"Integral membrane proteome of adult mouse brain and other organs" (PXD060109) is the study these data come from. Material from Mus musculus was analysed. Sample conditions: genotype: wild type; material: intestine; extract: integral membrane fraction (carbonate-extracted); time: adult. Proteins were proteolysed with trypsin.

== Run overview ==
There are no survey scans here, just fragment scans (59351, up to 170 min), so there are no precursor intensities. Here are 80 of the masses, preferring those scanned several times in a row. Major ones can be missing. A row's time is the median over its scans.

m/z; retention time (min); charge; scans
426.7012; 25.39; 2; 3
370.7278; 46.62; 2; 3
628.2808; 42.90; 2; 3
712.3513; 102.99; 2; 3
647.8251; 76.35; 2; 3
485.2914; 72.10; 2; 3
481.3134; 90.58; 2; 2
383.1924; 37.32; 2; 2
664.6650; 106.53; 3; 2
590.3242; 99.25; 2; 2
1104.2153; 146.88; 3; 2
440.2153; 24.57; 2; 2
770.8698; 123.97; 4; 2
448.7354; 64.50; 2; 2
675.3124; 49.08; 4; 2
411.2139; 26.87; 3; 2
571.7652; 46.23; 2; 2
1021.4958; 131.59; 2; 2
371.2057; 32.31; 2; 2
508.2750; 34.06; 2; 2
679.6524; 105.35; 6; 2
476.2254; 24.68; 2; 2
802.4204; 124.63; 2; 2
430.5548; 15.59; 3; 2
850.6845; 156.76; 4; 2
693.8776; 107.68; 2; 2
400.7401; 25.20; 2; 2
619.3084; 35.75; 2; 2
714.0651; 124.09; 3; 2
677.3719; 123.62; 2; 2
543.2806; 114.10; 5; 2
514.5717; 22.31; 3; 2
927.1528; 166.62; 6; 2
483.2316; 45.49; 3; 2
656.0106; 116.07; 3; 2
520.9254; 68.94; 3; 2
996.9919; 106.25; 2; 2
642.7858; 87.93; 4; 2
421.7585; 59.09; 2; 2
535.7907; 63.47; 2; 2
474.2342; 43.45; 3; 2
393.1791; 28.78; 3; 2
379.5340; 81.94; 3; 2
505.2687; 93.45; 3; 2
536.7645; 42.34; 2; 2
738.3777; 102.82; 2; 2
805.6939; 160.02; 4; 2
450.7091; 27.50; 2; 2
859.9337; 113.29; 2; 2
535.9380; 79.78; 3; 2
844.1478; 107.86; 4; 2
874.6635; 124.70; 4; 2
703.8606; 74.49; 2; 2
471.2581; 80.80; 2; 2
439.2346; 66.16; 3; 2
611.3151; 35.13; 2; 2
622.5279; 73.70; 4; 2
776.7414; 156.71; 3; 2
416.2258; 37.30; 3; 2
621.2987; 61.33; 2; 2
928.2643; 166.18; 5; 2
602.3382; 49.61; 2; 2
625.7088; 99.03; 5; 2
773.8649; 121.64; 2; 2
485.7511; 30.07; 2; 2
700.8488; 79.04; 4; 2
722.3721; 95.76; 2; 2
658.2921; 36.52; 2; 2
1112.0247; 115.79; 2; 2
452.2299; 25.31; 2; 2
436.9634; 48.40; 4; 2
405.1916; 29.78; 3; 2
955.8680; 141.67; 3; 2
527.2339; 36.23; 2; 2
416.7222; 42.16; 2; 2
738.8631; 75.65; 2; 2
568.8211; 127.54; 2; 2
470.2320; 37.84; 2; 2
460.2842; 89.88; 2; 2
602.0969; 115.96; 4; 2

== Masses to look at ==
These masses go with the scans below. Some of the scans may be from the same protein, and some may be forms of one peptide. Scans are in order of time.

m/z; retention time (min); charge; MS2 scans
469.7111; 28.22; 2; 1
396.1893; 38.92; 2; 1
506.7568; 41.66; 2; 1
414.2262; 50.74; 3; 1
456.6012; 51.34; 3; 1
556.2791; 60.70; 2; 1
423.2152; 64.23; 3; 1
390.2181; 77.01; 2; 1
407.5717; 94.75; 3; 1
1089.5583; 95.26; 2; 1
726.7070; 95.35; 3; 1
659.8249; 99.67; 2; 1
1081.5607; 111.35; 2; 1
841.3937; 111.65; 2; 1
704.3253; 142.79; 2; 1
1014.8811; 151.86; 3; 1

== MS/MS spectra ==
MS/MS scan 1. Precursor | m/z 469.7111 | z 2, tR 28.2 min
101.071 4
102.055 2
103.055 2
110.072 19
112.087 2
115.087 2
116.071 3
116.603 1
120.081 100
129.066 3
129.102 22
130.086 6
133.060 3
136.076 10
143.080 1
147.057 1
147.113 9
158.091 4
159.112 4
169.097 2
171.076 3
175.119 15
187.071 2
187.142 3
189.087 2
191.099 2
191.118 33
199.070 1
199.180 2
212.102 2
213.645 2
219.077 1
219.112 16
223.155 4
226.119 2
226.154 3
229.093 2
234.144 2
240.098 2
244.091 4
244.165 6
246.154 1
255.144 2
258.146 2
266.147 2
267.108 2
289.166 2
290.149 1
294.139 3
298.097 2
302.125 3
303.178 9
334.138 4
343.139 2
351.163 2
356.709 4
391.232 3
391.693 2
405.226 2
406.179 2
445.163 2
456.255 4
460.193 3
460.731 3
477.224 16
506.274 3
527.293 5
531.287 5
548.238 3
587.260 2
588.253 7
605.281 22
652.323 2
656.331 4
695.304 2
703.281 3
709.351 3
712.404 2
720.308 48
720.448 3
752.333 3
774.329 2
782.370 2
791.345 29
Peptide: FADQC[Propionamide]GAR
Estimated probability: 75%
Source protein: Solute carrier family 22 member 18 (Slc67a1, Q78KK3), if the peptide is right
Peaks accounted for: Q immonium (101.071); R-17 immonium (112.087); F immonium (120.081); GA internal (129.066); y1-17 (158.091); y1 (175.119); AD internal (187.071); a2 (191.118); b2 (219.112); DQ internal (244.091); y2 (246.154); y3 (303.178); b3 (334.138); y4-17 (460.193); y4 (477.224); y5-17 (588.253); y5 (605.281); y6-17 (703.281); y6 (720.308); y7 (791.345)

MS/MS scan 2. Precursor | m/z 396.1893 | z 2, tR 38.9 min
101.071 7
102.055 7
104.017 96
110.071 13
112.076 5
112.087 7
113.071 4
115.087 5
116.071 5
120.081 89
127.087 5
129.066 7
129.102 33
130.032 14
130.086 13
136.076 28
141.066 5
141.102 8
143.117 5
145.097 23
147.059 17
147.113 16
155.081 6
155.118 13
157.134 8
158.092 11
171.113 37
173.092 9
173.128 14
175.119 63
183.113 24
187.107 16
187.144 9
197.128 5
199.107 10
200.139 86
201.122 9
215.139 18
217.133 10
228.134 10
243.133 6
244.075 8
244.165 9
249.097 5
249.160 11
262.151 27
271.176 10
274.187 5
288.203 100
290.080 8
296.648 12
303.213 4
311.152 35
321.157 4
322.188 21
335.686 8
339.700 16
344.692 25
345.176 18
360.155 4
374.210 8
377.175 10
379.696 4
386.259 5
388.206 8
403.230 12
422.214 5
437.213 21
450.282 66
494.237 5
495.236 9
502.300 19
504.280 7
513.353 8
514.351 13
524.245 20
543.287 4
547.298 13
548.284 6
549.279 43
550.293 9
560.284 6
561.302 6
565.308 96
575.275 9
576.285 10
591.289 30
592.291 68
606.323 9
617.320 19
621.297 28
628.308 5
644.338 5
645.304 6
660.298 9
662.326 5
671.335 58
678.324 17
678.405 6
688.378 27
Peptide: no reliable match

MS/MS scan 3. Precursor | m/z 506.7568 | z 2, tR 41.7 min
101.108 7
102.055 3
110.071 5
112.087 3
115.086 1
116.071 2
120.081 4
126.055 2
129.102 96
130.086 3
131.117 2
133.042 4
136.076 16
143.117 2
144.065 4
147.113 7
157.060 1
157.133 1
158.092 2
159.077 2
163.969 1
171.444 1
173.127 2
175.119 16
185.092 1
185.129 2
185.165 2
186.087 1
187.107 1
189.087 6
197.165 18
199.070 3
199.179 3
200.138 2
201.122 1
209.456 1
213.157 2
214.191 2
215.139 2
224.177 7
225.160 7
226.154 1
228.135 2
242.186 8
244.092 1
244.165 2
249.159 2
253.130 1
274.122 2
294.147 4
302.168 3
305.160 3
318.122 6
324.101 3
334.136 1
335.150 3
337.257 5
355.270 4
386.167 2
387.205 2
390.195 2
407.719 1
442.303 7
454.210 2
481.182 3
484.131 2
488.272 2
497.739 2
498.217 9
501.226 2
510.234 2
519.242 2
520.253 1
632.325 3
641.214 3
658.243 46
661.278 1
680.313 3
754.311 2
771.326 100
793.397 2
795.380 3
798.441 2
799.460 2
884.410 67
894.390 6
Peptide: KLIC[Carbamidomethyl]YC[Carbamidomethyl]R
Estimated probability: 99%
Source protein: Alpha-defensin 5 (Defa5, P28312)
Peaks accounted for: a1 (101.108); R-17 immonium (112.087); C(cam) immonium (133.042); Y immonium (136.076); y1-17 (158.092); y1 (175.119); a2 (214.191); b2-18 (224.177); b2-17 (225.160); b2 (242.186); IC[Carbamidomethyl] internal (274.122); y2-17 (318.122); C[Carbamidomethyl]Y internal (324.101); y2 (335.150); b3-18 (337.257); b3 (355.270); y5^2 (386.167); LIC[Carbamidomethyl] internal (387.205); y3-17 (481.182); C[Carbamidomethyl]YC[Carbamidomethyl] internal (484.131); y3 (498.217); y4-17 (641.214); y4 (658.243); y5 (771.326); y6 (884.410)

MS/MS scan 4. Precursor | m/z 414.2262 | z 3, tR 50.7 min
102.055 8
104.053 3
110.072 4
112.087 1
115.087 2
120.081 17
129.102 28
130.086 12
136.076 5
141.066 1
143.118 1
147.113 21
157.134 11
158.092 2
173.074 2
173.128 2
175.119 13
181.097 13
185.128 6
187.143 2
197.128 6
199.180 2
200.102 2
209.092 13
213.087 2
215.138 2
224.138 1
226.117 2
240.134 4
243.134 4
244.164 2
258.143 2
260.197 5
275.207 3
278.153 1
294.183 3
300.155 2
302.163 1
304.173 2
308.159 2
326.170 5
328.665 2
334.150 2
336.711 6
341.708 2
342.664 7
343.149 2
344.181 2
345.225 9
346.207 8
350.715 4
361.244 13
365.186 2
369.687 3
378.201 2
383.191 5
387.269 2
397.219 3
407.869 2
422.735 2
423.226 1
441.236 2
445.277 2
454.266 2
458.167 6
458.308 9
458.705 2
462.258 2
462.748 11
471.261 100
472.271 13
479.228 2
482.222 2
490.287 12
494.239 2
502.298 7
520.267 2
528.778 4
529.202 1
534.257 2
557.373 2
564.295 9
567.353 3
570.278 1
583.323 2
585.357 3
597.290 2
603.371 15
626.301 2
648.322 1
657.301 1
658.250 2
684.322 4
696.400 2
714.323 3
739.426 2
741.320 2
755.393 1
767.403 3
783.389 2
Peptide: LADPGDREVLR
Estimated probability: 99%
Source protein: Phospholipid scramblase 3 (Plscr3, Q9JIZ9)
Peaks accounted for: E immonium (102.055); R-17 immonium (112.087); a2 (157.134); y1-17 (158.092); y1 (175.119); b2 (185.128); b3 (300.155); y5^2 (336.711); y3 (387.269); y7^2 (422.735); y8-18^2 (462.258); y8-17^2 (462.748); y8^2 (471.261); y9-17^2 (520.267); y9^2 (528.778); y10^2 (564.295)

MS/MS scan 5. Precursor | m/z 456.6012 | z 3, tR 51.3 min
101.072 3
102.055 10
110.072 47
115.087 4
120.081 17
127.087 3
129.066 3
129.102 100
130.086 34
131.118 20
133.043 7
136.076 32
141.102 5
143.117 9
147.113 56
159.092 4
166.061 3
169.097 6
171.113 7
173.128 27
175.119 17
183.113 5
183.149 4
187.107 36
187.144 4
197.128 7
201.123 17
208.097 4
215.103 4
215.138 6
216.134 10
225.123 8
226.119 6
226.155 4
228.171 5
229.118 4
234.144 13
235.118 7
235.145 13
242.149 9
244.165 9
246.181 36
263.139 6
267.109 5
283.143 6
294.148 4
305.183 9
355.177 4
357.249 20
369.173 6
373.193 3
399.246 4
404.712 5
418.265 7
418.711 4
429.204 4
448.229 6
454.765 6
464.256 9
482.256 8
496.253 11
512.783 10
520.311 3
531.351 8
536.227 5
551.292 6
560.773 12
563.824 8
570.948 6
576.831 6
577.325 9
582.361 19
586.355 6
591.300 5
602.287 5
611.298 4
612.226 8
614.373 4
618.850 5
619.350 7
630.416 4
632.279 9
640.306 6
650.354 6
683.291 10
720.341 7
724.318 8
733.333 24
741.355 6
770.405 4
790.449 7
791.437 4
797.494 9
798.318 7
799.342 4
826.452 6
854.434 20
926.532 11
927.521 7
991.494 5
Peptide: LQSLESKPQPLK
Estimated probability: 99%
Source protein: Acyl-Coenzyme A binding domain containing 4 (Acbd4, Q80X94)
Peaks accounted for: Q immonium (101.072); E immonium (102.055); y1-18 (129.102); y1-17 (130.086); y1 (147.113); b2-17 (225.123); b2 (242.149); y3 (357.249); y7^2 (399.246); y8-18^2 (454.765); y9^2 (520.311); y10^2 (563.824); y5 (582.361); y11-18^2 (618.850); y11-17^2 (619.350); y7 (797.494); y8 (926.532)
Probable second peptide in the scan: DVKPHC[Carbamidomethyl]VLLASK [z=3] - b2 (215.103); y2 (234.144); y3 (305.183); y4 (418.265); y5 (531.351); y6 (630.416); y7 (790.449)

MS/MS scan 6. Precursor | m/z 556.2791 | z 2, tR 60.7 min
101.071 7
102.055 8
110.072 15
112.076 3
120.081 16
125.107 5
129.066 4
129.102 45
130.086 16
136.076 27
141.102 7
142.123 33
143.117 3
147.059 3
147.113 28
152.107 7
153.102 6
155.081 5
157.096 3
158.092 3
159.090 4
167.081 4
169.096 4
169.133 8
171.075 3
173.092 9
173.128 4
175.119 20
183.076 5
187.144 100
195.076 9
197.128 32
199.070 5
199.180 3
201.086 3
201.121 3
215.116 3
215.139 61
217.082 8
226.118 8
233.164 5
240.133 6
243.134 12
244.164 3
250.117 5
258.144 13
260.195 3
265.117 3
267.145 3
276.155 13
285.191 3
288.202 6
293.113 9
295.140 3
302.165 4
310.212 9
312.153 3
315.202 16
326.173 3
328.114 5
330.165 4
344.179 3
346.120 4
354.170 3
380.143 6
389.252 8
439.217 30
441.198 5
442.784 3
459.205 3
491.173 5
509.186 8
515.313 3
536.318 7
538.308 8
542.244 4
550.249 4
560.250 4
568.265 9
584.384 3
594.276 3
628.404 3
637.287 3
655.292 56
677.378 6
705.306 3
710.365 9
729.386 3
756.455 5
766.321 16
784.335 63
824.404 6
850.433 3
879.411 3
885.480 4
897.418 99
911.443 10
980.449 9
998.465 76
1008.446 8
Peptide: ITLESEYEK
Estimated probability: 99%
Source protein: Cytochrome c oxidase assembly protein COX16 homolog, mitochondrial (S2bpcox16, E9PVN6)
Peaks accounted for: E immonium (102.055); y1-18 (129.102); y1-17 (130.086); Y immonium (136.076); y1 (147.113); a2 (187.144); b2-18 (197.128); ES-18 internal (199.070); b2 (215.139); ES internal (217.082); LE internal (243.134); y2-18 (258.144); EY-28 internal (265.117); y2 (276.155); EY internal (293.113); b3-18 (310.212); LES-18 internal (312.153); TLE-18 internal (326.173); LES internal (330.165); TLE internal (344.179); SEY internal (380.143); y3 (439.217); LESE internal (459.205); ESEY internal (509.186); y4-18 (550.249); y4 (568.265); y5-18 (637.287); y5 (655.292); y6-18 (766.321); y6 (784.335); y7-18 (879.411); y7 (897.418); y8-18 (980.449); y8 (998.465)

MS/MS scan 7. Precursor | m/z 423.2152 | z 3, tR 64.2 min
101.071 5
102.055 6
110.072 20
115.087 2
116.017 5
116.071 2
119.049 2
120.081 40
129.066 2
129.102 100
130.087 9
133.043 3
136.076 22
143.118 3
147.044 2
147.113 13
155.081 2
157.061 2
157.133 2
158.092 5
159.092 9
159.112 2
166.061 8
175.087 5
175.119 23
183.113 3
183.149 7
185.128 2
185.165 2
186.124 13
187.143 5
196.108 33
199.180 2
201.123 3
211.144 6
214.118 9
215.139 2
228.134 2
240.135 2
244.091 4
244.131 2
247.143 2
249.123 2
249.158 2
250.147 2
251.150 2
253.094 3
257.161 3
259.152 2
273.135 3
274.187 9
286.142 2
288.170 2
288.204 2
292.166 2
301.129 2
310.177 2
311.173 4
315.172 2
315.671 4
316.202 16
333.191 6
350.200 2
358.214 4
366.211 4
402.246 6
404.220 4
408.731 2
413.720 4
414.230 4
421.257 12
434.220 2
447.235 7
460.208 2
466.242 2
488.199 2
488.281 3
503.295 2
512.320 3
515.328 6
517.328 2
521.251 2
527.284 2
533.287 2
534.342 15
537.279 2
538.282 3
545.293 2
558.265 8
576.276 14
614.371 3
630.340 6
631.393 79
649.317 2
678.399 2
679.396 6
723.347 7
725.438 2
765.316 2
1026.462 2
Peptide: IKDSTFENWK
Estimated probability: 99%
Source protein: Cytochrome c oxidase assembly protein COX16 homolog, mitochondrial (S2bpcox16, E9PVN6)
Peaks accounted for: E immonium (102.055); F immonium (120.081); y1-18 (129.102); y1-17 (130.087); y1 (147.113); W immonium (159.092); y2 (333.191); y3 (447.235); b5-18 (527.284); b5 (545.293); y4-18 (558.265); y4 (576.276); y5 (723.347); y8 (1026.462)

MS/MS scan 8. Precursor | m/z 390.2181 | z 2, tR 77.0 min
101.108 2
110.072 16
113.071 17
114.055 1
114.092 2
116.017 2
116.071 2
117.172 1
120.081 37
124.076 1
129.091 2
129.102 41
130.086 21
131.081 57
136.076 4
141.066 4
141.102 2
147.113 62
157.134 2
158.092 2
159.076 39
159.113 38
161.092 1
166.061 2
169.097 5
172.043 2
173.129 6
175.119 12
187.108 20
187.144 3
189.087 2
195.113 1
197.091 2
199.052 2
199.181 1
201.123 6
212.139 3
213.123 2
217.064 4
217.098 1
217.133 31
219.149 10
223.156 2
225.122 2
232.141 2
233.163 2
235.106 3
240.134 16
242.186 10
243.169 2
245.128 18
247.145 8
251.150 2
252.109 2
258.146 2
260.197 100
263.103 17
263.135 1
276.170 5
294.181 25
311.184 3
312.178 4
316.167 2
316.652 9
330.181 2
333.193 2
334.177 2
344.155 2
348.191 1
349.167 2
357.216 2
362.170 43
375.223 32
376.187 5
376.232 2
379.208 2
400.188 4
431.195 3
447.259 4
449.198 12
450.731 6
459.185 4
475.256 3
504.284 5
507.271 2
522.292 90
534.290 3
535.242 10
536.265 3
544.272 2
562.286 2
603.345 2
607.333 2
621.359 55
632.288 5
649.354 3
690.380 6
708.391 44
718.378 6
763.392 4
Peptide: ASVFDLK
Estimated probability: 99%
Source protein: Solute carrier family 22 member 18 (Slc67a1, Q78KK3)
Peaks accounted for: K immonium (101.108); F immonium (120.081); y1-18 (129.102); y1-17 (130.086); a2 (131.081); b2-18 (141.066); y1 (147.113); b2 (159.076); SV-28 internal (159.113); SV-18 internal (169.097); SV internal (187.108); VF-28 internal (219.149); FD-28 internal (235.106); b3-18 (240.134); y2-18 (242.186); y2-17 (243.169); VF internal (247.145); b3 (258.146); y2 (260.197); FD internal (263.103); y5^2 (311.184); SVF-18 internal (316.167); SVF internal (334.177); y3-18 (357.216); VFD internal (362.170); y3 (375.223); FDL internal (376.187); VFDL internal (475.256); y4-18 (504.284); y4 (522.292); y5-18 (603.345); y5 (621.359); y6-18 (690.380); y6 (708.391)

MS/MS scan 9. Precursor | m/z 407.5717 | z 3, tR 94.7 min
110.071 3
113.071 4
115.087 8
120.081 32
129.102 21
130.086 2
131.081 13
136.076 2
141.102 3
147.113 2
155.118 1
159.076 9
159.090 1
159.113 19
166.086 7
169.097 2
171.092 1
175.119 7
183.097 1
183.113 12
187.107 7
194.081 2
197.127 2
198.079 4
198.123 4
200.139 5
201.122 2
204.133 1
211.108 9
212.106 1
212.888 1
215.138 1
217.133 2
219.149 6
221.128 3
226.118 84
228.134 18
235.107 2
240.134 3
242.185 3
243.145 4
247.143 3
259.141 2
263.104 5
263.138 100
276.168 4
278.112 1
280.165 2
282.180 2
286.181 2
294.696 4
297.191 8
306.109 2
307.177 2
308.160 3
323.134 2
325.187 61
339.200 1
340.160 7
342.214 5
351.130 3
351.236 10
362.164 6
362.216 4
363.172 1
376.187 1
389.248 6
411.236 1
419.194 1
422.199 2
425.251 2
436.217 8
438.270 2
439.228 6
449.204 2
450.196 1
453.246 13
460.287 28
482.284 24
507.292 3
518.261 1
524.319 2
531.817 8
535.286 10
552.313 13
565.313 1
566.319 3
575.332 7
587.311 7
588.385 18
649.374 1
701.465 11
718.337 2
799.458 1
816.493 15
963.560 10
Relative to scan 8, this peptide measures about 441.27 Da heavier. Shared peaks include scan 8's b2. Moved by the same mass, divided by the ion's charge: that scan's y1 to 588.385 (y5 here), y2 to 701.465 (y6 here), y3 to 816.493 (y7 here), y4 to 963.560 (y8 here), y5^2 to 531.817 (y9^2 here).
Peptide: ASVFDLKAITR
Estimated probability: 99%
Source protein: Solute carrier family 22 member 18 (Slc67a1, Q78KK3)
Peaks accounted for: F immonium (120.081); a2 (131.081); b2 (159.076); y1 (175.119); b3-18 (240.134); y2-17 (259.141); y2 (276.168); y5-17^2 (286.181); y5^2 (294.696); y6^2 (351.236); FDL internal (376.187); y3 (389.248); SVFD internal (449.204); y4 (460.287); y8^2 (482.284); y9^2 (531.817); y10^2 (575.332); y5 (588.385); y6 (701.465); y7 (816.493); y8 (963.560)

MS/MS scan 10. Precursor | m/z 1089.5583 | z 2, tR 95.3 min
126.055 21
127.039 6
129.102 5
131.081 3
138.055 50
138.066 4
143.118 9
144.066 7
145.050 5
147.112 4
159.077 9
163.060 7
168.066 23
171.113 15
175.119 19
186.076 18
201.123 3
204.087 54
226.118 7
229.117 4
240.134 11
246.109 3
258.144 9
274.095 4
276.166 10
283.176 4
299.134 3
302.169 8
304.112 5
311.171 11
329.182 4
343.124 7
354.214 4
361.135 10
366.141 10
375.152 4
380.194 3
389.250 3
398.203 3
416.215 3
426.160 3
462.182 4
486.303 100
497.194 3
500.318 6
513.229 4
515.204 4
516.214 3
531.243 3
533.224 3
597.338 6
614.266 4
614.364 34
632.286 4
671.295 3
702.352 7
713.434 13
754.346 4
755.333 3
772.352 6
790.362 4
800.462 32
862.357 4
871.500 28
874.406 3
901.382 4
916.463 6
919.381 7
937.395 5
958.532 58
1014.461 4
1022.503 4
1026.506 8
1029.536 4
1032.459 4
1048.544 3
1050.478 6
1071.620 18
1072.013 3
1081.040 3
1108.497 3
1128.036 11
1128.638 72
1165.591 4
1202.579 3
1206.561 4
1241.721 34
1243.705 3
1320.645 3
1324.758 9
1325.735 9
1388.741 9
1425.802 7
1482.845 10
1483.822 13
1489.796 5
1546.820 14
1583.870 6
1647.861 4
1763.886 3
Peptide: AVSASDTGTM[Oxidation]LGLSASVQPLTR
Estimated probability: 99%
Source protein: Solute carrier family 22 member 18 (Slc67a1, Q78KK3)
Peaks accounted for: SA-28 internal (131.081); a2 (143.118); SA internal (159.077); b2 (171.113); y1 (175.119); LS internal (201.123); QP internal (226.118); b3-18 (240.134); SAS internal (246.109); b3 (258.144); y2 (276.166); SDT internal (304.112); b4-18 (311.171); b4 (329.182); SASD internal (361.135); ASDT internal (375.152); y3 (389.250); b5-18 (398.203); b5 (416.215); y4 (486.303); b6-18 (513.229); b6 (531.243); y5-17 (597.338); y5 (614.364); b7 (632.286); b8-18 (671.295); y6 (713.434); b9-18 (772.352); b9 (790.362); y7 (800.462); y8 (871.500); y18-18^2 (916.463); b10-18 (919.381); b10 (937.395); y9 (958.532); b11-18 (1032.459); b11 (1050.478); y10 (1071.620); precursor-17^2 (1081.040); y11 (1128.638); b13-18 (1202.579); y12 (1241.721); y13-64 (1324.758); y13 (1388.741); y14-64 (1425.802); y14 (1489.796); y15 (1546.820); y16-64 (1583.870); y16 (1647.861)

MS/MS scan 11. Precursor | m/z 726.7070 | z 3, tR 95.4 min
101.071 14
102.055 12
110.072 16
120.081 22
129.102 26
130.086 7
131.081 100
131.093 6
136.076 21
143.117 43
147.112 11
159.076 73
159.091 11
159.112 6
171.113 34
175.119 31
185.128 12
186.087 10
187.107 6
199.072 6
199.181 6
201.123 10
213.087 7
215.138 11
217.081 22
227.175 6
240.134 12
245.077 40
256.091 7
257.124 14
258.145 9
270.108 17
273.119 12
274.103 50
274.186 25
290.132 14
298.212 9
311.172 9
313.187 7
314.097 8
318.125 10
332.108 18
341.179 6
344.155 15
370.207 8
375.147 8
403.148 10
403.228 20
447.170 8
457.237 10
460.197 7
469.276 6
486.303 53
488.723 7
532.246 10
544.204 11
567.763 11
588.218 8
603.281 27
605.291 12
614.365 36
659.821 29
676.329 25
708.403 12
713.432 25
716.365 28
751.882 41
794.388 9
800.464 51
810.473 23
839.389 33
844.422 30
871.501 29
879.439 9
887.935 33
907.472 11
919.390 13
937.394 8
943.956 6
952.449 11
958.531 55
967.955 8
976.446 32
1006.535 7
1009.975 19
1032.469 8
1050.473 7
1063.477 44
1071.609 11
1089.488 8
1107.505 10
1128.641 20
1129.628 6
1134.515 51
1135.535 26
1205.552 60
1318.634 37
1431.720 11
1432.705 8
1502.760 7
The same neutral mass as scan 10, in a different charge state and at about the same time. The peaks in common include scan 10's y4, y5, y6, y7, y8, y9, y10 and y11.
Peptide: AVSASDTGTM[Oxidation]LGLSASVQPLTR
Estimated probability: 99%
Source protein: Solute carrier family 22 member 18 (Slc67a1, Q78KK3)
Peaks accounted for: Q immonium (101.071); a2 (143.117); b2 (171.113); y1 (175.119); b3-18 (240.134); b3 (258.145); b4-18 (311.172); y4-17 (469.276); y4 (486.303); y5 (614.365); y6 (713.432); y7 (800.464); y8 (871.501); b10-18 (919.390); b10 (937.394); y9 (958.531); b11-18 (1032.469); b11 (1050.473); y10 (1071.609); b12-18 (1089.488); b12 (1107.505); y11 (1128.641)
Probable second peptide in the scan: SADESGQALLAASHYASDEVR [z=3] - b2 (159.076); b3 (274.103); y2 (274.186); b4 (403.148); y3 (403.228); y5 (605.291); y6 (676.329); y7 (839.389); y8 (976.446); y9 (1063.477); y10 (1134.515); y11 (1205.552); y12 (1318.634); y13 (1431.720); y14 (1502.760)

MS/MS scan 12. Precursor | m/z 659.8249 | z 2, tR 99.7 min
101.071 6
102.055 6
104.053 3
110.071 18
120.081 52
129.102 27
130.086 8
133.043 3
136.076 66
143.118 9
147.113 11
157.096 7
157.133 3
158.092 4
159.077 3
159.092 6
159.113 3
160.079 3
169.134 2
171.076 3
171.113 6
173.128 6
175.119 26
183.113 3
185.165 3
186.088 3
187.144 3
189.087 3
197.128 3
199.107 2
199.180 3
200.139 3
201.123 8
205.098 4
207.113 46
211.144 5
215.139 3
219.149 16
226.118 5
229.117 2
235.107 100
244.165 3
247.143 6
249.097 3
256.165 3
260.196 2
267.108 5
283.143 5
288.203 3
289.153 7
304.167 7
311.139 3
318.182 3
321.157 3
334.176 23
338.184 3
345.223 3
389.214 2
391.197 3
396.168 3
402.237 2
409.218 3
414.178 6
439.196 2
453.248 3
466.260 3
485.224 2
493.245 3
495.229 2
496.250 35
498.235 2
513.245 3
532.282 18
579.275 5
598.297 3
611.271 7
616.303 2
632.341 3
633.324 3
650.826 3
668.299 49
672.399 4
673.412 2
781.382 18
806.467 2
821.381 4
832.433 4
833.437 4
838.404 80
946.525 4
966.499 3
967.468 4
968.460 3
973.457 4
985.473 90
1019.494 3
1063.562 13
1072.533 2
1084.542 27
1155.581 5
Peptide: YAVFGLGDSAYR
Estimated probability: 99%
Source protein: S-adenosyl-L-methionine-dependent tRNA 4-demethylwyosine synthase TYW1 (Tyw1, Q8BJM7)
Peaks accounted for: F immonium (120.081); Y immonium (136.076); AV-28 internal (143.118); y1-17 (158.092); SA internal (159.077); AV internal (171.113); y1 (175.119); FG internal (205.098); a2 (207.113); VF-28 internal (219.149); b2 (235.107); VF internal (247.143); VFG internal (304.167); AVF internal (318.182); y2-17 (321.157); b3 (334.176); y2 (338.184); y7^2 (391.197); y3 (409.218); y9^2 (493.245); y4 (496.250); y5 (611.271); precursor-18^2 (650.826); y6 (668.299); y7 (781.382); y8-17 (821.381); y8 (838.404); y9-18 (967.468); y9 (985.473); y10 (1084.542); y11 (1155.581)

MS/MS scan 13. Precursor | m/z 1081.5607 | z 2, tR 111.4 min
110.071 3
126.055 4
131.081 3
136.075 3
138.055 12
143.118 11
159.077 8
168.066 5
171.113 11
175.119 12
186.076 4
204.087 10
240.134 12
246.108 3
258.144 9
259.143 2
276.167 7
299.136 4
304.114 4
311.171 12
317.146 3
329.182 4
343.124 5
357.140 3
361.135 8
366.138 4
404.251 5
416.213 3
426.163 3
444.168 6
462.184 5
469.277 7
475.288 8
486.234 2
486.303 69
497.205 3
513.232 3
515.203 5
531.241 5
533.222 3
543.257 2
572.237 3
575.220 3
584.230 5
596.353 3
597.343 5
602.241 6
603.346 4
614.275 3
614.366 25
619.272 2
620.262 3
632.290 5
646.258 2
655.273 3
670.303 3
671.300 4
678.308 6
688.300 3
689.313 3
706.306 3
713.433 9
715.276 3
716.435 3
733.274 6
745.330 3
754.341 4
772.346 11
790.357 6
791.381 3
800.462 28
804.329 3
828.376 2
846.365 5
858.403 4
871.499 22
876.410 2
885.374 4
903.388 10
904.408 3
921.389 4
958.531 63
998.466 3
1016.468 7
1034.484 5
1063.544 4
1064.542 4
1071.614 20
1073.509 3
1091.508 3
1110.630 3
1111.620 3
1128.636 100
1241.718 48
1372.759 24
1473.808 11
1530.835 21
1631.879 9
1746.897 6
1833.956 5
Against scan 11, the neutral mass is about 15.99 Da lighter. The peaks in common include that scan's y4, y5, y6, y7, y8, y9, y10 and y11. Shifted by that mass: that scan's b10 to 921.389, b11 to 1034.484, b12 to 1091.508.
Peptide: AVSASDTGTMLGLSASVQPLTR
Estimated probability: 99%
Source protein: Solute carrier family 22 member 18 (Slc67a1, Q78KK3)
Peaks accounted for: SA-28 internal (131.081); a2 (143.118); SA internal (159.077); b2 (171.113); y1 (175.119); b3-18 (240.134); SAS internal (246.108); b3 (258.144); y2-17 (259.143); y2 (276.167); SDT internal (304.114); b4-18 (311.171); b4 (329.182); SASD internal (361.135); b5 (416.213); y4-17 (469.277); y4 (486.303); b6-18 (513.232); b6 (531.241); y5-18 (596.353); b7-18 (614.275); y5 (614.366); b7 (632.290); b8-18 (671.300); b8 (689.313); y6 (713.433); b9-18 (772.346); b9 (790.357); y7 (800.462); y8 (871.499); b10-18 (903.388); b10 (921.389); y9 (958.531); b11-18 (1016.468); b11 (1034.484); y10 (1071.614); b12 (1091.508); y11-18 (1110.630); y11-17 (1111.620); y11 (1128.636); y12 (1241.718); y13 (1372.759); y14 (1473.808); y15 (1530.835); y16 (1631.879); y17 (1746.897)

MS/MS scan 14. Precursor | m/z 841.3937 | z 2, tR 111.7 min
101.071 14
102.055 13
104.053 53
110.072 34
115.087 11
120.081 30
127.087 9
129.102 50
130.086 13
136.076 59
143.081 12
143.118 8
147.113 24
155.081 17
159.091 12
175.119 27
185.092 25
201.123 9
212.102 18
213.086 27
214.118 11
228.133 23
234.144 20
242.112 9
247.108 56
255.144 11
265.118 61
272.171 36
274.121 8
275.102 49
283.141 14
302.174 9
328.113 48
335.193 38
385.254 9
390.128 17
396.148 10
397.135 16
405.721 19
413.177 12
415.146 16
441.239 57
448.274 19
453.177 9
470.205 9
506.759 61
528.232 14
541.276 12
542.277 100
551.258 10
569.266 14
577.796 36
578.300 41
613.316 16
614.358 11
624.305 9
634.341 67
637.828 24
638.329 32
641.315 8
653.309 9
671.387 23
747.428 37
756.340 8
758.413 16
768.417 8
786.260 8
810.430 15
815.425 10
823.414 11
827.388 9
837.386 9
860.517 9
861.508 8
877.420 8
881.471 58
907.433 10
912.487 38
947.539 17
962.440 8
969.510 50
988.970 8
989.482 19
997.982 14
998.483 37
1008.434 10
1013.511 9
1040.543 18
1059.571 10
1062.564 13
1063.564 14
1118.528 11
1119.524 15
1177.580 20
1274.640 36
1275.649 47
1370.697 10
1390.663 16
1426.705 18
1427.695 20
Peptide: EYDPDDSLIGEITSK
Estimated probability: 99%
Source protein: S-adenosyl-L-methionine-dependent tRNA 4-demethylwyosine synthase TYW1 (Tyw1, Q8BJM7)
Peaks accounted for: a1 (102.055); y1-18 (129.102); y1-17 (130.086); Y immonium (136.076); y1 (147.113); y2 (234.144); a2 (265.118); b2-18 (275.102); DPD internal (328.113); y3 (335.193); b3-18 (390.128); PDDS internal (415.146); y4 (448.274); PDDSL internal (528.232); y6 (634.341); y12^2 (637.828); y12^2 iso1 (638.329); PDDSLI internal (641.315); y7 (747.428); y8 (860.517); y9 (947.539); y10 (1062.564); y10 iso1 (1063.564); y11 (1177.580); y12 (1274.640); y12 iso1 (1275.649)

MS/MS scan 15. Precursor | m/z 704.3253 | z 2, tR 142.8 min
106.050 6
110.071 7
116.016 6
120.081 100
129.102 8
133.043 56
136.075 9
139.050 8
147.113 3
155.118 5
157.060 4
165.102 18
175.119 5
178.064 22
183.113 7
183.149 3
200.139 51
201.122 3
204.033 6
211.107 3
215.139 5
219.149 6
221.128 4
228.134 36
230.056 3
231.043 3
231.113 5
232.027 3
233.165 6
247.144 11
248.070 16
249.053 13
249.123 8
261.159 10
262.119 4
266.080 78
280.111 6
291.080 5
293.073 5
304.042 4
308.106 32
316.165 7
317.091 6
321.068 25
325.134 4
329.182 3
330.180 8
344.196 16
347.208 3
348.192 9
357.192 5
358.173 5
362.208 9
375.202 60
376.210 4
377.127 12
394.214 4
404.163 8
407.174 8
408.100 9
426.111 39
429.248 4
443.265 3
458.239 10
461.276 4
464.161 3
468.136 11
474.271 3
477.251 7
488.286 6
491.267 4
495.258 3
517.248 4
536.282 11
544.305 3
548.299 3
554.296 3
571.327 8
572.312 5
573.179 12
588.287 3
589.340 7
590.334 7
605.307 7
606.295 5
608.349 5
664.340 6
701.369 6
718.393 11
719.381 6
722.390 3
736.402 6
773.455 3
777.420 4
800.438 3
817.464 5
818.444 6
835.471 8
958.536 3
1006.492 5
Peptide: NLFLTFVFC[Carbamidomethyl]C[Carbamidomethyl]S
Estimated probability: 99%
Source protein: Alpha-defensin 5 (Defa5, P28312)
Peaks accounted for: y1 (106.050); F immonium (120.081); C(cam) immonium (133.043); a2 (200.139); b2-17 (211.107); LT internal (215.139); FV-28 internal (219.149); TF-28 internal (221.128); b2 (228.134); TF-18 internal (231.113); LF-28 internal (233.165); FV internal (247.144); y2-18 (248.070); TF internal (249.123); LF internal (261.159); y2 (266.080); FC[Carbamidomethyl]-28 internal (280.111); C[Carbamidomethyl]C[Carbamidomethyl]-28 internal (293.073); FC[Carbamidomethyl] internal (308.106); C[Carbamidomethyl]C[Carbamidomethyl] internal (321.068); TFV-18 internal (330.180); FLT-18 internal (344.196); a3 (347.208); TFV internal (348.192); b3-18 (357.192); b3-17 (358.173); FLT internal (362.208); b3 (375.202); FVF internal (394.214); VFC[Carbamidomethyl] internal (407.174); y3-18 (408.100); y3 (426.111); LTFV internal (461.276); FC[Carbamidomethyl]C[Carbamidomethyl] internal (468.136); b4 (488.286); TFVF internal (495.258); b5-18 (571.327); b5-17 (572.312); y4 (573.179); b5 (589.340); b6-18 (718.393); b6-17 (719.381); b6 (736.402); b7-18 (817.464); b7-17 (818.444); b7 (835.471)

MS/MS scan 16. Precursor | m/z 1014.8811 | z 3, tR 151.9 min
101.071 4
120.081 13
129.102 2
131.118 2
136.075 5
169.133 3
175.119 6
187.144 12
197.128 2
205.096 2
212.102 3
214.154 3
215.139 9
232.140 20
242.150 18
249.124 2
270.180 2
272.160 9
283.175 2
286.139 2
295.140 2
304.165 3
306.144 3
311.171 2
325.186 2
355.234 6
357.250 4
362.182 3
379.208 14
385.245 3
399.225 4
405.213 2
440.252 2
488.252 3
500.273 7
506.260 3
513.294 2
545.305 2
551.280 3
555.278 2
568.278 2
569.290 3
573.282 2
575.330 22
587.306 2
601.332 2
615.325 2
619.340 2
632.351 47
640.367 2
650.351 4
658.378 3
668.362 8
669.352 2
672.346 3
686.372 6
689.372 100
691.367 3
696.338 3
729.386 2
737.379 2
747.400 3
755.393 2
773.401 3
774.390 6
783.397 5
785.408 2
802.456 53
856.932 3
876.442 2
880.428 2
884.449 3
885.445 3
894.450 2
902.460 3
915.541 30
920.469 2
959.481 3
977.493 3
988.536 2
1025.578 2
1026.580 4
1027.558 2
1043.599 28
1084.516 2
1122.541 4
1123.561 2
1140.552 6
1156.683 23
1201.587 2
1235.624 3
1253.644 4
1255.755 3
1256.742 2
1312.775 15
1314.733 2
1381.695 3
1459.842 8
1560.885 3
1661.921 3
Peptide: TLGLDSVSFGYLQTTFGVLQLLGGPVFGR
Estimated probability: 99%
Source protein: Solute carrier family 22 member 18 (Slc67a1, Q78KK3)
Peaks accounted for: Q immonium (101.071); F immonium (120.081); Y immonium (136.075); y1 (175.119); a2 (187.144); b2-18 (197.128); FG internal (205.096); GGP internal (212.102); LQ-28 internal (214.154); b2 (215.139); y2 (232.140); LQ internal (242.150); TF internal (249.124); GVL internal (270.180); b3 (272.160); GLD internal (286.139); FGV internal (304.165); TFG internal (306.144); GGPV internal (311.171); LGGP internal (325.186); LQL internal (355.234); a4 (357.250); y3-17 (362.182); y3 (379.208); b4 (385.245); LGLD internal (399.225); YLQ internal (405.213); b5 (500.273); YLQT internal (506.260); b6-18 (569.290); y5 (575.330); b6 (587.306); y6-17 (615.325); y6 (632.351); a7 (658.378); b7-18 (668.362); y7-17 (672.346); b7 (686.372); y7 (689.372); b8-18 (755.393); b8 (773.401); y8 (802.456); b9-18 (902.460); y9 (915.541); b9 (920.469); b10-18 (959.481); b10 (977.493); y10-17 (1026.580); y10 (1043.599); b11-18 (1122.541); b11 (1140.552); y11 (1156.683); b12-18 (1235.624); b12 (1253.644); y12 (1255.755); y13 (1312.775); b13 (1381.695); y14 (1459.842); y15 (1560.885)

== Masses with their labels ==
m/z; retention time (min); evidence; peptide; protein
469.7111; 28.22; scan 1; FADQC[Propionamide]GAR (uncertain); Slc67a1, if the peptide is right
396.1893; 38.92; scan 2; unknown; -
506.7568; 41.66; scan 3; KLIC[Carbamidomethyl]YC[Carbamidomethyl]R; Defa5
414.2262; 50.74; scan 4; LADPGDREVLR; Plscr3
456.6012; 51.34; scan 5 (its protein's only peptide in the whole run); LQSLESKPQPLK; Acbd4 (rests on one peptide)
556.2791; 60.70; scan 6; ITLESEYEK; S2bpcox16
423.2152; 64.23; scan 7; IKDSTFENWK; S2bpcox16
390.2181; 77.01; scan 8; ASVFDLK; Slc67a1
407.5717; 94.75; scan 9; ASVFDLKAITR; Slc67a1
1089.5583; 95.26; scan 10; AVSASDTGTM[Oxidation]LGLSASVQPLTR; Slc67a1
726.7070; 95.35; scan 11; AVSASDTGTM[Oxidation]LGLSASVQPLTR; Slc67a1
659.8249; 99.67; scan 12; YAVFGLGDSAYR; Tyw1
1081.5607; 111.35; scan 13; AVSASDTGTMLGLSASVQPLTR; Slc67a1
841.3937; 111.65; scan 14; EYDPDDSLIGEITSK; Tyw1
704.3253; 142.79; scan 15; NLFLTFVFC[Carbamidomethyl]C[Carbamidomethyl]S; Defa5
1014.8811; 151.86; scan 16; TLGLDSVSFGYLQTTFGVLQLLGGPVFGR; Slc67a1

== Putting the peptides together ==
- Scans 3 and 15: 2 peptides of Alpha-defensin 5 (Defa5, P28312). These scans cover residues 61-67 and 83-93 of its 93 residues.
- Scans 6 and 7: 2 peptides of Cytochrome c oxidase assembly protein COX16 homolog, mitochondrial (S2bpcox16, E9PVN6). These scans cover residues 137-155 of its 182 residues.
- Scans 8, 9, 10, 11, 13 and 16: 4 peptides of Solute carrier family 22 member 18 (Slc67a1, Q78KK3). These scans cover residues 37-65, 205-215 and 338-359 of its 406 residues. Scan 1 may belong here too.
- Scans 12 and 14: 2 peptides of S-adenosyl-L-methionine-dependent tRNA 4-demethylwyosine synthase TYW1 (Tyw1, Q8BJM7). These scans cover residues 107-121 and 166-177 of its 721 residues.